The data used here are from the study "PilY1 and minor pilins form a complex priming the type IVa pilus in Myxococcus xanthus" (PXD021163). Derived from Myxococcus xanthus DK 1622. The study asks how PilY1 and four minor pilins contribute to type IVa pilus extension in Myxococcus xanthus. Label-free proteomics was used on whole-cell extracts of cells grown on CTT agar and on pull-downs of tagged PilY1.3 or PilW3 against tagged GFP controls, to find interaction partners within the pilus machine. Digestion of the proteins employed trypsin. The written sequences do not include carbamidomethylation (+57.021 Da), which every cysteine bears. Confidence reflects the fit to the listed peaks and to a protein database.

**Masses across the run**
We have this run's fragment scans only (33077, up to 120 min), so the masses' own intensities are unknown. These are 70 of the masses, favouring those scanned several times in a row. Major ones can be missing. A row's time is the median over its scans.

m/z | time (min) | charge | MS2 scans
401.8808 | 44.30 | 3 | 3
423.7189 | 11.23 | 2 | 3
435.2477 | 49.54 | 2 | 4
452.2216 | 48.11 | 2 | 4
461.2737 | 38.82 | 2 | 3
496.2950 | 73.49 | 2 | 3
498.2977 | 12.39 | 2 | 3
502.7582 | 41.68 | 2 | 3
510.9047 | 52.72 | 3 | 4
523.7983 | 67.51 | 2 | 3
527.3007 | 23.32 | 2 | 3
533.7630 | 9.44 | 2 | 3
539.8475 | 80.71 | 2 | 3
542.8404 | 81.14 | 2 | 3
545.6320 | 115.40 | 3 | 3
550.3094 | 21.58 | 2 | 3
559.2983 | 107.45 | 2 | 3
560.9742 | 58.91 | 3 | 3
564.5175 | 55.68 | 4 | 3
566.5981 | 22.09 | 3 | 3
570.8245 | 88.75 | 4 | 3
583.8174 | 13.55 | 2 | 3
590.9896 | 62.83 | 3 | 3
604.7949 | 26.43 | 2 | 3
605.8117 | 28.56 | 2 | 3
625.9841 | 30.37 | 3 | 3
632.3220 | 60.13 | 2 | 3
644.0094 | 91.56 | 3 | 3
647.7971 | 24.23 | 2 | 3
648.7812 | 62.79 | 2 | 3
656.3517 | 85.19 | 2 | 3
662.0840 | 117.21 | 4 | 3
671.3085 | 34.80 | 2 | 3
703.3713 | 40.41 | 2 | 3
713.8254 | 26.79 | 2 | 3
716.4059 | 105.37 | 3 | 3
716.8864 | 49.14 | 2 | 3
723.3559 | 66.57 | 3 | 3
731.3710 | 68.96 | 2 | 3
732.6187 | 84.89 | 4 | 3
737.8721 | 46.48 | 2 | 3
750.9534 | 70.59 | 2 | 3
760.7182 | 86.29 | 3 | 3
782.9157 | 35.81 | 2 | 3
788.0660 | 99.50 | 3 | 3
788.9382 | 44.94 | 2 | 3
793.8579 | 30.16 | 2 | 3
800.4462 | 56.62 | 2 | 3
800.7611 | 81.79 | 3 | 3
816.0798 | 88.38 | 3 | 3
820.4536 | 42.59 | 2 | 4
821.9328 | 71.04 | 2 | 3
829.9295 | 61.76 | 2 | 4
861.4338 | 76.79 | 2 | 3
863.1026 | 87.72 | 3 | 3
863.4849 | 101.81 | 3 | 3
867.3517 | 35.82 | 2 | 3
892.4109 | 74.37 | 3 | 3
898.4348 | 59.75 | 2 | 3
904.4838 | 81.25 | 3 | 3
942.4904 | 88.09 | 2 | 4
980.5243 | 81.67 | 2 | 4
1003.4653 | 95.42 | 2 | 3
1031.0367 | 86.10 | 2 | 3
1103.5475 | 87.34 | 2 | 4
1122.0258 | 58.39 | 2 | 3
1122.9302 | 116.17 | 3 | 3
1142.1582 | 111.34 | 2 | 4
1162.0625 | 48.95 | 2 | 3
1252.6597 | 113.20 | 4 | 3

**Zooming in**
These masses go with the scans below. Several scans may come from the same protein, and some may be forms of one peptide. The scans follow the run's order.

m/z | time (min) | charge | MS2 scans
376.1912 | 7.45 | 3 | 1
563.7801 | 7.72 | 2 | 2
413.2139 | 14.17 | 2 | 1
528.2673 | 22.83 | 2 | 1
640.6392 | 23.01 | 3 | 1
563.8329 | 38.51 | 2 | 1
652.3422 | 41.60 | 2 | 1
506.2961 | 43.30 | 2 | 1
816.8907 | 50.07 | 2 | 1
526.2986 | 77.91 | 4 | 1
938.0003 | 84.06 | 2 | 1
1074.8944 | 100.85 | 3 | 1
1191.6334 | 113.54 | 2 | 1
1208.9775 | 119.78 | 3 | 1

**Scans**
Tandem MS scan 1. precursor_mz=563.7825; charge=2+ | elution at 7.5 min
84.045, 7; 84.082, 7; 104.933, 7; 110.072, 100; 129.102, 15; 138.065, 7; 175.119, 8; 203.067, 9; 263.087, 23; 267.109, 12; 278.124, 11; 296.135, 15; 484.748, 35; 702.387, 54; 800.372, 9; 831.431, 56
Top candidate: SAHEGGVTNVR
Chance of being right: 90%
What each peak is: 84.05 imm E-H2O; 110.07 imm H; 175.12 y(1); 267.11 HE internal; 278.12 b(3)-H2O; 296.14 b(3); 484.75 y(9) 2+; 702.39 y(7); 831.43 y(8)

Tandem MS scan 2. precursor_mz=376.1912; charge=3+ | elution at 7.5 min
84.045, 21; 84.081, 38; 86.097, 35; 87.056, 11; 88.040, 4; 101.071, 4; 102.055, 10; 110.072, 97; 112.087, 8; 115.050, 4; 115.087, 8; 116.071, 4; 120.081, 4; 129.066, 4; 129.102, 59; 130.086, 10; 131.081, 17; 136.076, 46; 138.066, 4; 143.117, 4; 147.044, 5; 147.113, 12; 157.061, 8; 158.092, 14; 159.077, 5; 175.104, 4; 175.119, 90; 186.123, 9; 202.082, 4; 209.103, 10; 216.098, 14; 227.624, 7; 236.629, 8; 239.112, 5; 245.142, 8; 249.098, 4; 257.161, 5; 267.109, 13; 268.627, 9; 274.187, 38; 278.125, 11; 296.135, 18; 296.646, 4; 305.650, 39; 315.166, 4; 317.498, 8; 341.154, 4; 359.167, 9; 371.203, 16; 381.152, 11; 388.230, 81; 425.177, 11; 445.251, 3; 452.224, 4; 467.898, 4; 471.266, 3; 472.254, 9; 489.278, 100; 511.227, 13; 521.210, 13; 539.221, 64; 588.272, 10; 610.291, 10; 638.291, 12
Top candidate: SAHEGGVTNVR
Chance of being right: 99%
What each peak is: 84.05 imm E-H2O; 87.06 imm N; 102.06 imm E; 110.07 imm H; 112.09 imm R-NH3; 115.05 GG internal; 131.08 a(2); 158.09 y(1)-NH3; 159.08 b(2); 175.12 y(1); 209.10 AH internal; 216.10 TN internal; 236.63 y(4)-NH3 2+; 239.11 HE-CO internal; 245.14 y(4) 2+; 249.10 HE-H2O internal; 257.16 y(2)-NH3; 267.11 HE internal; 274.19 y(2); 278.13 b(3)-H2O; 296.14 b(3); 315.17 VTN internal; 371.20 y(3)-NH3; 381.15 HEGG internal; 388.23 y(3); 425.18 b(4); 471.27 y(4)-H2O; 472.25 y(4)-NH3; 489.28 y(4); 511.23 a(6); 521.21 b(6)-H2O; 539.22 b(6); 610.29 a(7); 638.29 b(7)

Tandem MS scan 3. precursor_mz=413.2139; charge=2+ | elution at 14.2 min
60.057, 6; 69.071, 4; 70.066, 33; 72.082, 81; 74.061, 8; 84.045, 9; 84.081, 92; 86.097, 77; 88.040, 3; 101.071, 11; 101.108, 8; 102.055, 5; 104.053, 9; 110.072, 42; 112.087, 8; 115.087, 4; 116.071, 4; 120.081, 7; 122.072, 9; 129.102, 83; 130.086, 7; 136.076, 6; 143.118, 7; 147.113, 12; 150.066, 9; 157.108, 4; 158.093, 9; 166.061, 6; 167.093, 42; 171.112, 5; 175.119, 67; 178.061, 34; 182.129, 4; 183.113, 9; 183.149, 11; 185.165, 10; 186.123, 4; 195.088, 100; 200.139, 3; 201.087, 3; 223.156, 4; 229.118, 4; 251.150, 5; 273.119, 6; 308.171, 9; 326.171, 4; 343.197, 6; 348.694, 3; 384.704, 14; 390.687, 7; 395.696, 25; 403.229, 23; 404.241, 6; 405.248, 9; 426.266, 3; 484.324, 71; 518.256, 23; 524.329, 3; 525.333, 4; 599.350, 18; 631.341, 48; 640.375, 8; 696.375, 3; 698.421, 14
Top candidate: GHLDLDR
Chance of being right: 99%
What each peak is: 86.10 imm L/I; 88.04 imm D; 110.07 imm H; 112.09 imm R-NH3; 157.11 y(1)-H2O; 158.09 y(1)-NH3; 167.09 a(2); 175.12 y(1); 195.09 b(2); 273.12 y(2)-NH3; 308.17 b(3); 384.70 y(6) 2+; 403.23 y(3); 518.26 y(4); 631.34 y(5)
Probable co-eluting peptide: KVDPVIR [z=2] - 343.20 b(3); 484.32 y(4); 599.35 y(5); 698.42 y(6)

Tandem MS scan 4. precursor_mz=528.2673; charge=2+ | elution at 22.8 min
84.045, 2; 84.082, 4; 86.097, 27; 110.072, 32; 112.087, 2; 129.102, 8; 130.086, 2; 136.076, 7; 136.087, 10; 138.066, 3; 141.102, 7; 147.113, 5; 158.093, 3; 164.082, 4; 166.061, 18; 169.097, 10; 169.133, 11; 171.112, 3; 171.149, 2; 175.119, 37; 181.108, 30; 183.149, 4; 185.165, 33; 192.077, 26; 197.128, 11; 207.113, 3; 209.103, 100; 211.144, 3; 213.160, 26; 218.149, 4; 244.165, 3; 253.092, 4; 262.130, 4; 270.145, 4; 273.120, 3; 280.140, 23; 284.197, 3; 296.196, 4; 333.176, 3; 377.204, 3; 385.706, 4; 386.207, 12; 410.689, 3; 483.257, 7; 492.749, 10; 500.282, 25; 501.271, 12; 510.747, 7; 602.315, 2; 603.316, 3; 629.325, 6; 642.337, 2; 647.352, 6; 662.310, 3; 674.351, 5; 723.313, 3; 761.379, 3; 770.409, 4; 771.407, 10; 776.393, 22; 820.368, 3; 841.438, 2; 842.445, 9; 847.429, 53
Top candidate: AHAFEPIDR
Chance of being right: 99%
What each peak is: 84.05 imm E-H2O; 86.10 imm L/I; 110.07 imm H; 112.09 imm R-NH3; 158.09 y(1)-NH3; 175.12 y(1); 181.11 a(2); 183.15 PI-CO internal; 209.10 b(2); 211.14 PI internal; 262.13 b(3)-H2O; 273.12 y(2)-NH3; 280.14 b(3); 386.21 y(3)-NH3; 483.26 y(4)-NH3; 492.75 y(8) 2+; 500.28 y(4); 629.33 y(5); 776.39 y(6); 847.43 y(7)
Probable co-eluting peptide: VIAPATPADAK [z=2] - 147.11 y(1); 213.16 b(2); 218.15 y(2); 284.20 b(3); 333.18 y(3); 602.32 y(6); 770.41 y(8); 841.44 y(9)

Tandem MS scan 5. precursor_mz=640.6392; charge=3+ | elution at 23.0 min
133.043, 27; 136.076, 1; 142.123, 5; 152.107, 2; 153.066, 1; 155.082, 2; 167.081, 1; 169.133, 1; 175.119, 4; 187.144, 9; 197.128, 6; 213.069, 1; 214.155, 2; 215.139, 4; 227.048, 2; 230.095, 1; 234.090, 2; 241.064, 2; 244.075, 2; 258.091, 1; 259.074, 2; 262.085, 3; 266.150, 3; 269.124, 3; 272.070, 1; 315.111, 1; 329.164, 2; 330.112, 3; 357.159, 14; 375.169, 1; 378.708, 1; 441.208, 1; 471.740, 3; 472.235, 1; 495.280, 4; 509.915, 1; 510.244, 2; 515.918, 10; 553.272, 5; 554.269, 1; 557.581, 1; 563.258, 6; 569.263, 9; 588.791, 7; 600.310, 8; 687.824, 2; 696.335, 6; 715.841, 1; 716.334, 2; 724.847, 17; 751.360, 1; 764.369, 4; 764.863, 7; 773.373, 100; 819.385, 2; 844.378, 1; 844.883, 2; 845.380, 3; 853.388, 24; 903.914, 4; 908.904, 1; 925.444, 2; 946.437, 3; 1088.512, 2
Top candidate: LTCPGNTAYGERPPSGSR
Chance of being right: 99%
What each peak is: 133.04 imm C(cam); 136.08 imm Y; 155.08 PG internal; 175.12 y(1); 187.14 a(2); 197.13 b(2)-H2O; 215.14 b(2); 230.10 CP-CO internal; 234.09 TC-CO internal; 244.08 TC-H2O internal; 258.09 CP internal; 262.09 TC internal; 269.12 PGN internal; 315.11 CPG internal; 357.16 b(3)-H2O; 375.17 b(3); 378.71 y(7) 2+; 441.21 PGNTA internal; 471.74 y(9) 2+; 515.92 y(15) 3+; 553.27 y(10) 2+; 569.26 y(16) 3+; 588.79 y(11) 2+; 600.31 y(6); 687.82 y(13)-NH3 2+; 696.34 y(13) 2+; 715.84 y(14)-H2O 2+; 716.33 y(14)-NH3 2+; 724.85 y(14) 2+; 764.37 y(15)-H2O 2+; 764.86 y(15)-NH3 2+; 773.37 y(15) 2+; 844.38 y(16)-H2O 2+; 844.88 y(16)-NH3 2+; 845.38 y(16)-NH3 2+ iso1; 853.39 y(16) 2+; 903.91 y(17) 2+; 925.44 y(9)-NH3; 1088.51 y(10)-NH3

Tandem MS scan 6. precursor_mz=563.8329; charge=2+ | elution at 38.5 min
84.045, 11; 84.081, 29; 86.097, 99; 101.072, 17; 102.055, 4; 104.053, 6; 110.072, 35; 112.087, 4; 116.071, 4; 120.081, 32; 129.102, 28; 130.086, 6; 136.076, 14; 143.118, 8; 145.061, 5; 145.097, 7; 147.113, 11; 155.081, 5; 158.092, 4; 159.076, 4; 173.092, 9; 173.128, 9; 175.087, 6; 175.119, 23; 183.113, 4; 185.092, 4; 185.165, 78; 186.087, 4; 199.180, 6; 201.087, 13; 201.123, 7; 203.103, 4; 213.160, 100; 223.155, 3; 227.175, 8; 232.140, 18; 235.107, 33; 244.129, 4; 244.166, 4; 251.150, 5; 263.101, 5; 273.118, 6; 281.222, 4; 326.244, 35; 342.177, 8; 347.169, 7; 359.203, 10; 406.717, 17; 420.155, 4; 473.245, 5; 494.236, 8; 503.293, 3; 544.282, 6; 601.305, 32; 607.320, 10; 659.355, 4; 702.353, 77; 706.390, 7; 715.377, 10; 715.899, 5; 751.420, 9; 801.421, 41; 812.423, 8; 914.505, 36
Top candidate: VLLVTGANPSR
Chance of being right: 99%
What each peak is: 86.10 imm L/I; 112.09 imm R-NH3; 158.09 y(1)-NH3; 159.08 TG internal; 173.13 VT-CO internal; 175.12 y(1); 183.11 VT-H2O internal; 185.09 PS internal; 185.17 a(2); 186.09 AN internal; 199.18 LL-CO internal; 201.12 VT internal; 213.16 b(2); 227.18 LL internal; 326.24 b(3); 342.18 y(3)-NH3; 359.20 y(3); 473.25 y(4); 544.28 y(5); 601.31 y(6); 702.35 y(7); 801.42 y(8); 914.51 y(9)

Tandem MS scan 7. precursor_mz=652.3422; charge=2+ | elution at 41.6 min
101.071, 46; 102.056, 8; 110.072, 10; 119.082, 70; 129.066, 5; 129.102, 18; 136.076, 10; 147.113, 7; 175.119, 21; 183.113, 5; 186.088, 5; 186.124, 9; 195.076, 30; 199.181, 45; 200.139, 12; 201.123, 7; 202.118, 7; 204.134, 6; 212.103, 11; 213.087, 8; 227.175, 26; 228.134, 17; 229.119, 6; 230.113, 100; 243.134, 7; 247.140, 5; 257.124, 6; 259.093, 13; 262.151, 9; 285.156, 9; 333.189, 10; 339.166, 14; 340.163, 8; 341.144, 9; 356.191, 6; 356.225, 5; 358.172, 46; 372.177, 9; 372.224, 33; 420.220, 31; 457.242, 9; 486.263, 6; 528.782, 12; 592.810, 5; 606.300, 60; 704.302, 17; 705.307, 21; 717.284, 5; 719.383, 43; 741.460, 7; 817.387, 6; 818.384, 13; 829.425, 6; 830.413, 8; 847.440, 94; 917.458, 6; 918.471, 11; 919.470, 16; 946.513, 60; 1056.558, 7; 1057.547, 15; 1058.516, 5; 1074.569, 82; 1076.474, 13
Top candidate: TQQVQIWSASR
Chance of being right: 99%
What each peak is: 101.07 imm Q; 175.12 y(1); 200.14 QV-CO internal; 202.12 a(2); 212.10 b(2)-H2O; 213.09 b(2)-NH3; 228.13 QV internal; 230.11 b(2); 257.12 QQ internal; 262.15 y(2); 333.19 y(3); 340.16 b(3)-H2O; 341.14 b(3)-NH3; 356.19 QQV internal; 358.17 b(3); 420.22 y(4); 457.24 b(4); 528.78 y(9)-H2O 2+; 592.81 y(10)-H2O 2+; 606.30 y(5); 719.38 y(6); 829.43 y(7)-H2O; 830.41 y(7)-NH3; 847.44 y(7); 946.51 y(8); 1056.56 y(9)-H2O; 1057.55 y(9)-NH3; 1074.57 y(9)

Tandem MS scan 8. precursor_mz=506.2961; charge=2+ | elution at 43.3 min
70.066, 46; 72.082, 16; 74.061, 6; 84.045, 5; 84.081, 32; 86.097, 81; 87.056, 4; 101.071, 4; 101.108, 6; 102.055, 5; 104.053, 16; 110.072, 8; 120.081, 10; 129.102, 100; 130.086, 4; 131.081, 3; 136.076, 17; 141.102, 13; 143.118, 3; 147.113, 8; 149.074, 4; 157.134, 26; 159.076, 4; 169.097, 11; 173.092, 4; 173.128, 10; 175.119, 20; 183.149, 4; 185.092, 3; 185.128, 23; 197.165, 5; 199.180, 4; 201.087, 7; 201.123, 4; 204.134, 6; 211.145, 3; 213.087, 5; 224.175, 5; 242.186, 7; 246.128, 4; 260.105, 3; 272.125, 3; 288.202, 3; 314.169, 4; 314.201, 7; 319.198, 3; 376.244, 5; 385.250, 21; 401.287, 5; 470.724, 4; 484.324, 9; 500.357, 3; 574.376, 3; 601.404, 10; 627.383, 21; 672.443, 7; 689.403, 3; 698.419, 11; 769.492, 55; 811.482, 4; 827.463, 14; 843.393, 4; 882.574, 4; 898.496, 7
Top candidate: LAEAPEIIR
Chance of being right: 99%
What each peak is: 70.07 imm P; 84.05 imm E-H2O; 86.10 imm L/I; 102.06 imm E; 157.13 a(2); 175.12 y(1); 185.13 b(2); 272.13 AEA internal; 288.20 y(2); 314.17 b(3); 401.29 y(3); 627.38 y(5); 698.42 y(6); 827.46 y(7); 898.50 y(8)
Probable co-eluting peptide: KLPATVLIR [z=2] - 242.19 b(2); 500.36 y(4); 601.40 y(5); 672.44 y(6); 769.49 y(7); 882.57 y(8)

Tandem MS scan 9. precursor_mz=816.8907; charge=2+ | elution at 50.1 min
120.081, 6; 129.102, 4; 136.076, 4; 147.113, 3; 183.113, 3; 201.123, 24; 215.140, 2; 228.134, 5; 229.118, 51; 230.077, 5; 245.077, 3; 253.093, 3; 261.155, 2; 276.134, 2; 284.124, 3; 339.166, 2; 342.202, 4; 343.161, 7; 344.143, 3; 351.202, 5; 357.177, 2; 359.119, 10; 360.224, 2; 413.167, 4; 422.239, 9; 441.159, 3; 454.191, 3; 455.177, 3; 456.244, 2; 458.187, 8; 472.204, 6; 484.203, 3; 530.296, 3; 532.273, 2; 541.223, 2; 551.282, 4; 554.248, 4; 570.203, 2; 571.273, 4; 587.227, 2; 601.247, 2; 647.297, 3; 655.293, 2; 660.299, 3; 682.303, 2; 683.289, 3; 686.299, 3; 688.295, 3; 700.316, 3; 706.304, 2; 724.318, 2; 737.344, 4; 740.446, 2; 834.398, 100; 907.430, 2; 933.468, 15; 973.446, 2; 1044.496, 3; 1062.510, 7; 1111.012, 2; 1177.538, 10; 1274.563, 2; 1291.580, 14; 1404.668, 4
Top candidate: VEINDEVPGEEAGFK
Chance of being right: 99%
What each peak is: 120.08 imm F; 129.10 y(1)-H2O; 147.11 y(1); 201.12 a(2); 228.13 IN internal; 229.12 b(2); 230.08 ND internal; 245.08 DE internal; 276.13 AGF internal; 284.12 PGE internal; 339.17 EIN-H2O internal; 342.20 b(3); 343.16 IND internal; 344.14 DEV internal; 351.20 y(3); 357.18 EIN internal; 359.12 NDE internal; 413.17 PGEE internal; 422.24 y(4); 456.24 b(4); 458.19 NDEV internal; 472.20 EIND internal; 484.20 PGEEA internal; 541.22 PGEEAG internal; 551.28 y(5); 554.25 b(5)-NH3; 571.27 b(5); 682.30 b(6)-H2O; 683.29 b(6)-NH3; 700.32 b(6); 737.34 y(7); 834.40 y(8); 933.47 y(9); 1044.50 y(10)-H2O; 1062.51 y(10); 1177.54 y(11); 1274.56 y(12)-NH3; 1291.58 y(12); 1404.67 y(13)

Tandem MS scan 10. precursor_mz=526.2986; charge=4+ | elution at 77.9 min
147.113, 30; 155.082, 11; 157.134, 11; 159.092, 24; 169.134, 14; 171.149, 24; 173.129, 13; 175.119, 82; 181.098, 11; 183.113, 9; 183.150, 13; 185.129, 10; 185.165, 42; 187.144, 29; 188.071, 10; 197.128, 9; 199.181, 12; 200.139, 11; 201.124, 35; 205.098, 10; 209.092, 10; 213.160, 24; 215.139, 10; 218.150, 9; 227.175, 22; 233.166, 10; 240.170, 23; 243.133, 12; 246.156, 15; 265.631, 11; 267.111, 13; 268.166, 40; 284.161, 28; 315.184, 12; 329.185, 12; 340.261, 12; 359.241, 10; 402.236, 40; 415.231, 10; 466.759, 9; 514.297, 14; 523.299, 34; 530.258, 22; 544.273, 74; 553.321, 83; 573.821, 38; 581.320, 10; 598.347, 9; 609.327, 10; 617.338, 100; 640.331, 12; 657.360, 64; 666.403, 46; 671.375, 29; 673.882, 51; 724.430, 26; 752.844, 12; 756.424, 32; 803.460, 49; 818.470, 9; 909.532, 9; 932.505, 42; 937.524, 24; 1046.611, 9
Top candidate: SAKQEIVLSTLEHLGHLAR
Chance of being right: 99%
What each peak is: 157.13 LA-CO internal; 173.13 LS-CO internal; 175.12 y(1); 183.11 LS-H2O internal; 185.13 LA internal; 185.17 IV-CO internal; 187.14 TL-CO internal; 197.13 TL-H2O internal; 200.14 AK internal; 201.12 LS internal; 213.16 IV internal; 215.14 TL internal; 243.13 EI internal; 246.16 y(2); 267.11 EH internal; 329.19 b(6) 2+; 359.24 y(3); 402.24 y(7) 2+; 415.23 b(4); 466.76 y(8) 2+; 514.30 y(9)-H2O 2+; 523.30 y(9) 2+; 544.27 b(5); 553.32 y(5); 573.82 y(10) 2+; 617.34 y(11) 2+; 640.33 b(6)-NH3; 657.36 b(6); 666.40 y(6); 673.88 y(12) 2+; 756.42 b(7); 803.46 y(7); 932.51 y(8)

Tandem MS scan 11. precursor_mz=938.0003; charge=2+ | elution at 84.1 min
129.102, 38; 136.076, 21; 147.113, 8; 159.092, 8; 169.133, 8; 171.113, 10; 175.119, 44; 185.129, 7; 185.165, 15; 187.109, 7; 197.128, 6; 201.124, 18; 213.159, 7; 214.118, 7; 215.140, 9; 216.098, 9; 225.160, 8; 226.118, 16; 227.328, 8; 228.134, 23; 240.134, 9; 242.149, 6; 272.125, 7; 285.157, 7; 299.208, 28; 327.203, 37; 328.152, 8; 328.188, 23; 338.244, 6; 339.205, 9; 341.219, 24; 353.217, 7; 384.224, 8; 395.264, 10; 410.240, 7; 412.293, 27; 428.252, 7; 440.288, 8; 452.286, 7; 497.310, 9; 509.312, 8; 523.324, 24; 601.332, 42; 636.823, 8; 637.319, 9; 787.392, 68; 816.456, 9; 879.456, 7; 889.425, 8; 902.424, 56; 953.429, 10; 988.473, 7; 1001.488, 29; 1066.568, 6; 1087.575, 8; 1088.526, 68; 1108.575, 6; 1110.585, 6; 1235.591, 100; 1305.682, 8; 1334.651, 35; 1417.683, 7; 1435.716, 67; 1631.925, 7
Top candidate: LGLGVTVFSVDGEPTVER
Chance of being right: 99%
What each peak is: 171.11 b(2); 175.12 y(1); 187.11 SV internal; 201.12 VT internal; 228.13 GLG internal; 272.13 VDG internal; 327.20 GLGV internal; 328.15 EPT internal; 341.22 b(4); 412.29 a(5); 440.29 b(5); 523.32 b(6)-H2O; 601.33 y(5); 787.39 y(7); 902.42 y(8); 1001.49 y(9); 1088.53 y(10); 1235.59 y(11); 1334.65 y(12); 1417.68 y(13)-H2O; 1435.72 y(13)

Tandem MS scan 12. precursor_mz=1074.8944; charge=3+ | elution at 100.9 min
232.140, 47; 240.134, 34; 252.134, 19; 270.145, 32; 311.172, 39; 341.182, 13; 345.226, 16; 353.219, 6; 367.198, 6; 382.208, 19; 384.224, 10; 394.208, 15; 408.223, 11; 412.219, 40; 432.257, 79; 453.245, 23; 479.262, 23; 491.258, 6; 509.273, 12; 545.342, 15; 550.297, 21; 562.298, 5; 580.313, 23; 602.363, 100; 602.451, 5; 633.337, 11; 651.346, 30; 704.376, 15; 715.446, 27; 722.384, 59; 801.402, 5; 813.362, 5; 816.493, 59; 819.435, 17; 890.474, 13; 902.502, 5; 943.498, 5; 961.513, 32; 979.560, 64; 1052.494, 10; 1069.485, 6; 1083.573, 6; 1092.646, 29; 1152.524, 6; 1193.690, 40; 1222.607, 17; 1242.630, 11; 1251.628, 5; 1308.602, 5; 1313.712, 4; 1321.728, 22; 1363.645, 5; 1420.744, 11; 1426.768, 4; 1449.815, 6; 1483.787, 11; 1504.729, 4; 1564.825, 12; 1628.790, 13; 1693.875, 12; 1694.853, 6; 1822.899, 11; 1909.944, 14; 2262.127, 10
Top candidate: AAPATPAAAPAAPAALSEEDQQTLYTLGLSIGR
Chance of being right: 99%
What each peak is: 232.14 y(2); 240.13 b(3); 252.13 PAT-H2O internal; 270.15 PAT internal; 311.17 b(4); 341.18 APAT internal; 345.23 y(3); 353.22 PAAL internal; 367.20 PATP internal; 384.22 a(5); 394.21 b(5)-H2O; 408.22 PAAAP internal; 412.22 b(5); 432.26 y(4); 479.26 PAAAPA internal; 491.26 b(6)-H2O; 509.27 b(6); 545.34 y(5); 562.30 b(7)-H2O; 580.31 b(7); 602.36 y(6); 633.34 b(8)-H2O; 651.35 b(8); 704.38 b(9)-H2O; 715.45 y(7); 722.38 b(9); 816.49 y(8); 819.44 b(10); 890.47 b(11); 943.50 b(12)-H2O; 961.51 b(12); 979.56 y(9); 1092.65 y(10); 1193.69 y(11); 1242.63 y(24)-NH3 2+; 1313.71 b(16); 1449.82 y(13); 1564.83 y(14); 1693.88 y(15); 1822.90 y(16); 1909.94 y(17)

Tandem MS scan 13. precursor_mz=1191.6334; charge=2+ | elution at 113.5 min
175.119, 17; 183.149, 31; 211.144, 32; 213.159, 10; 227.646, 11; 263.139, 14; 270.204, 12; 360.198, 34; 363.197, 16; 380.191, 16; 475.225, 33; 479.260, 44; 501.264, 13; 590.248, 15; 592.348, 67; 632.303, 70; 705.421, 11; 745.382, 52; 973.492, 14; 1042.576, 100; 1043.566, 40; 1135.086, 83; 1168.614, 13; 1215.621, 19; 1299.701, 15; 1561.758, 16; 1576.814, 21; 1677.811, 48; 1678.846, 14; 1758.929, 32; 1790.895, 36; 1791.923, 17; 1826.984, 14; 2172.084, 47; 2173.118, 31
Top candidate: IPPNAVLTFDVELIDIPGDTSR
Chance of being right: 99%
What each peak is: 175.12 y(1); 183.15 a(2); 211.14 b(2); 213.16 VL internal; 363.20 y(3); 380.19 PPNA internal; 479.26 PPNAV internal; 592.35 b(6); 632.30 y(6); 705.42 b(7); 745.38 y(7); 973.49 y(9); 1135.09 y(21) 2+; 1215.62 y(11); 1576.81 y(14); 1677.81 y(15); 1790.90 y(16); 2172.08 y(20)

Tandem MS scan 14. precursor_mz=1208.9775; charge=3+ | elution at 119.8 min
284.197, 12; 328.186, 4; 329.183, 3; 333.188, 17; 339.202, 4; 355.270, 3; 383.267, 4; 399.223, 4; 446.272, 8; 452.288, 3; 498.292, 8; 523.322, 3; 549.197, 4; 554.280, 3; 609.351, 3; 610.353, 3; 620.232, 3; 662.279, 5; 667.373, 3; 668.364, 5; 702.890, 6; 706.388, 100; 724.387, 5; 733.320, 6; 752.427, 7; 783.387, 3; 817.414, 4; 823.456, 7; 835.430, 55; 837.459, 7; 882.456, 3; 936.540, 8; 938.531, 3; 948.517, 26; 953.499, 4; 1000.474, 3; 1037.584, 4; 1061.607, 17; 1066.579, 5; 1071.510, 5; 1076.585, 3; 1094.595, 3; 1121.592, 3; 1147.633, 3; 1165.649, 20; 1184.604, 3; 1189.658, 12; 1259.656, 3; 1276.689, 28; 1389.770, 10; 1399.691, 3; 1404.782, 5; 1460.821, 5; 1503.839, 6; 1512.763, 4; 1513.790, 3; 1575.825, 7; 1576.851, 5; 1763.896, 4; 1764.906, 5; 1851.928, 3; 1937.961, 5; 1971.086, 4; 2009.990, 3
Top candidate: VALVDPDLLTGAPAAVLASSGMDALSQLIEPYLSAR
Chance of being right: 99%
What each peak is: 284.20 b(3); 328.19 LVD internal; 329.18 LSQ internal; 333.19 y(3); 339.20 PAAV internal; 355.27 a(4); 383.27 b(4); 399.22 ALVD internal; 446.27 y(4); 452.29 PAAVL internal; 498.29 b(5); 523.32 PAAVLA internal; 706.39 y(6); 817.41 y(7)-H2O; 823.46 b(8); 835.43 y(7); 882.46 y(16) 2+; 936.54 b(9); 948.52 y(8); 1037.58 b(10); 1061.61 y(9); 1147.63 b(12)-H2O; 1165.65 b(12); 1189.66 y(10); 1259.66 y(11)-NH3; 1276.69 y(11); 1389.77 y(12); 1404.78 b(15); 1460.82 y(13); 1503.84 b(16); 1575.83 y(14); 1763.90 y(16); 1764.91 y(16) iso1; 1937.96 y(18)

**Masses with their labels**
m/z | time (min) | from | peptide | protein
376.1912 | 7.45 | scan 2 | SAHEGGVTNVR | rumA
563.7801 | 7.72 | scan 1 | SAHEGGVTNVR | rumA
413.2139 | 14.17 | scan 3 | GHLDLDR | prfB
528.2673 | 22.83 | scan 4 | AHAFEPIDR | Recombination-associated protein RdgC (Q1D7N9)
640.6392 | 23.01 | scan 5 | LTCPGNTAYGERPPSGSR | Peptidyl-prolyl cis-trans isomerase (Q1D6E9)
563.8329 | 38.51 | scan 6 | VLLVTGANPSR | Alcohol dehydrogenase, iron-containing (Q1D8D1)
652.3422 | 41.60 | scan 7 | TQQVQIWSASR | Recombination-associated protein RdgC (Q1D7N9)
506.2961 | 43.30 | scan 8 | LAEAPEIIR | Alcohol dehydrogenase, iron-containing (Q1D8D1)
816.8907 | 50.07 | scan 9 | VEINDEVPGEEAGFK | prfB
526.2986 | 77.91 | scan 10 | SAKQEIVLSTLEHLGHLAR | rumA
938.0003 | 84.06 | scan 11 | LGLGVTVFSVDGEPTVER | Alcohol dehydrogenase, iron-containing (Q1D8D1)
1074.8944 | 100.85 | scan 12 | AAPATPAAAPAAPAALSEEDQQTLYTLGLSIGR | Peptidyl-prolyl cis-trans isomerase (Q1D6E9)
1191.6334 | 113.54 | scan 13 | IPPNAVLTFDVELIDIPGDTSR | Peptidyl-prolyl cis-trans isomerase (Q1D6E9)
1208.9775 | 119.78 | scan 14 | VALVDPDLLTGAPAAVLASSGMDALSQLIEPYLSAR | Alcohol dehydrogenase, iron-containing (Q1D8D1)

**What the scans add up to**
- Scans 1, 2 and 10: 2 peptides of 23S rRNA (Uracil-5-)-methyltransferase RumA (rumA, Q1D5V4). These scans cover residues 93-111 and 325-335 of its 431 residues.
- Scans 3 and 9: 2 peptides of Peptide chain release factor 2 (prfB, Q1D377). These scans cover residues 21-27 and 161-175 of its 373 residues.
- Scans 4 and 7: 2 peptides of Recombination-associated protein RdgC (MXAN_3131, Q1D7N9). These scans cover residues 35-43 and 145-155 of its 214 residues.
- Scans 5, 12 and 13: 3 peptides of Peptidyl-prolyl cis-trans isomerase (MXAN_3584, Q1D6E9). These scans cover residues 38-70 and 210-249 of its 251 residues.
- Scans 6, 8, 11 and 14: 4 peptides of Alcohol dehydrogenase, iron-containing (MXAN_2881, Q1D8D1). These scans cover residues 25-33, 40-50, 61-78 and 178-213 of its 392 residues.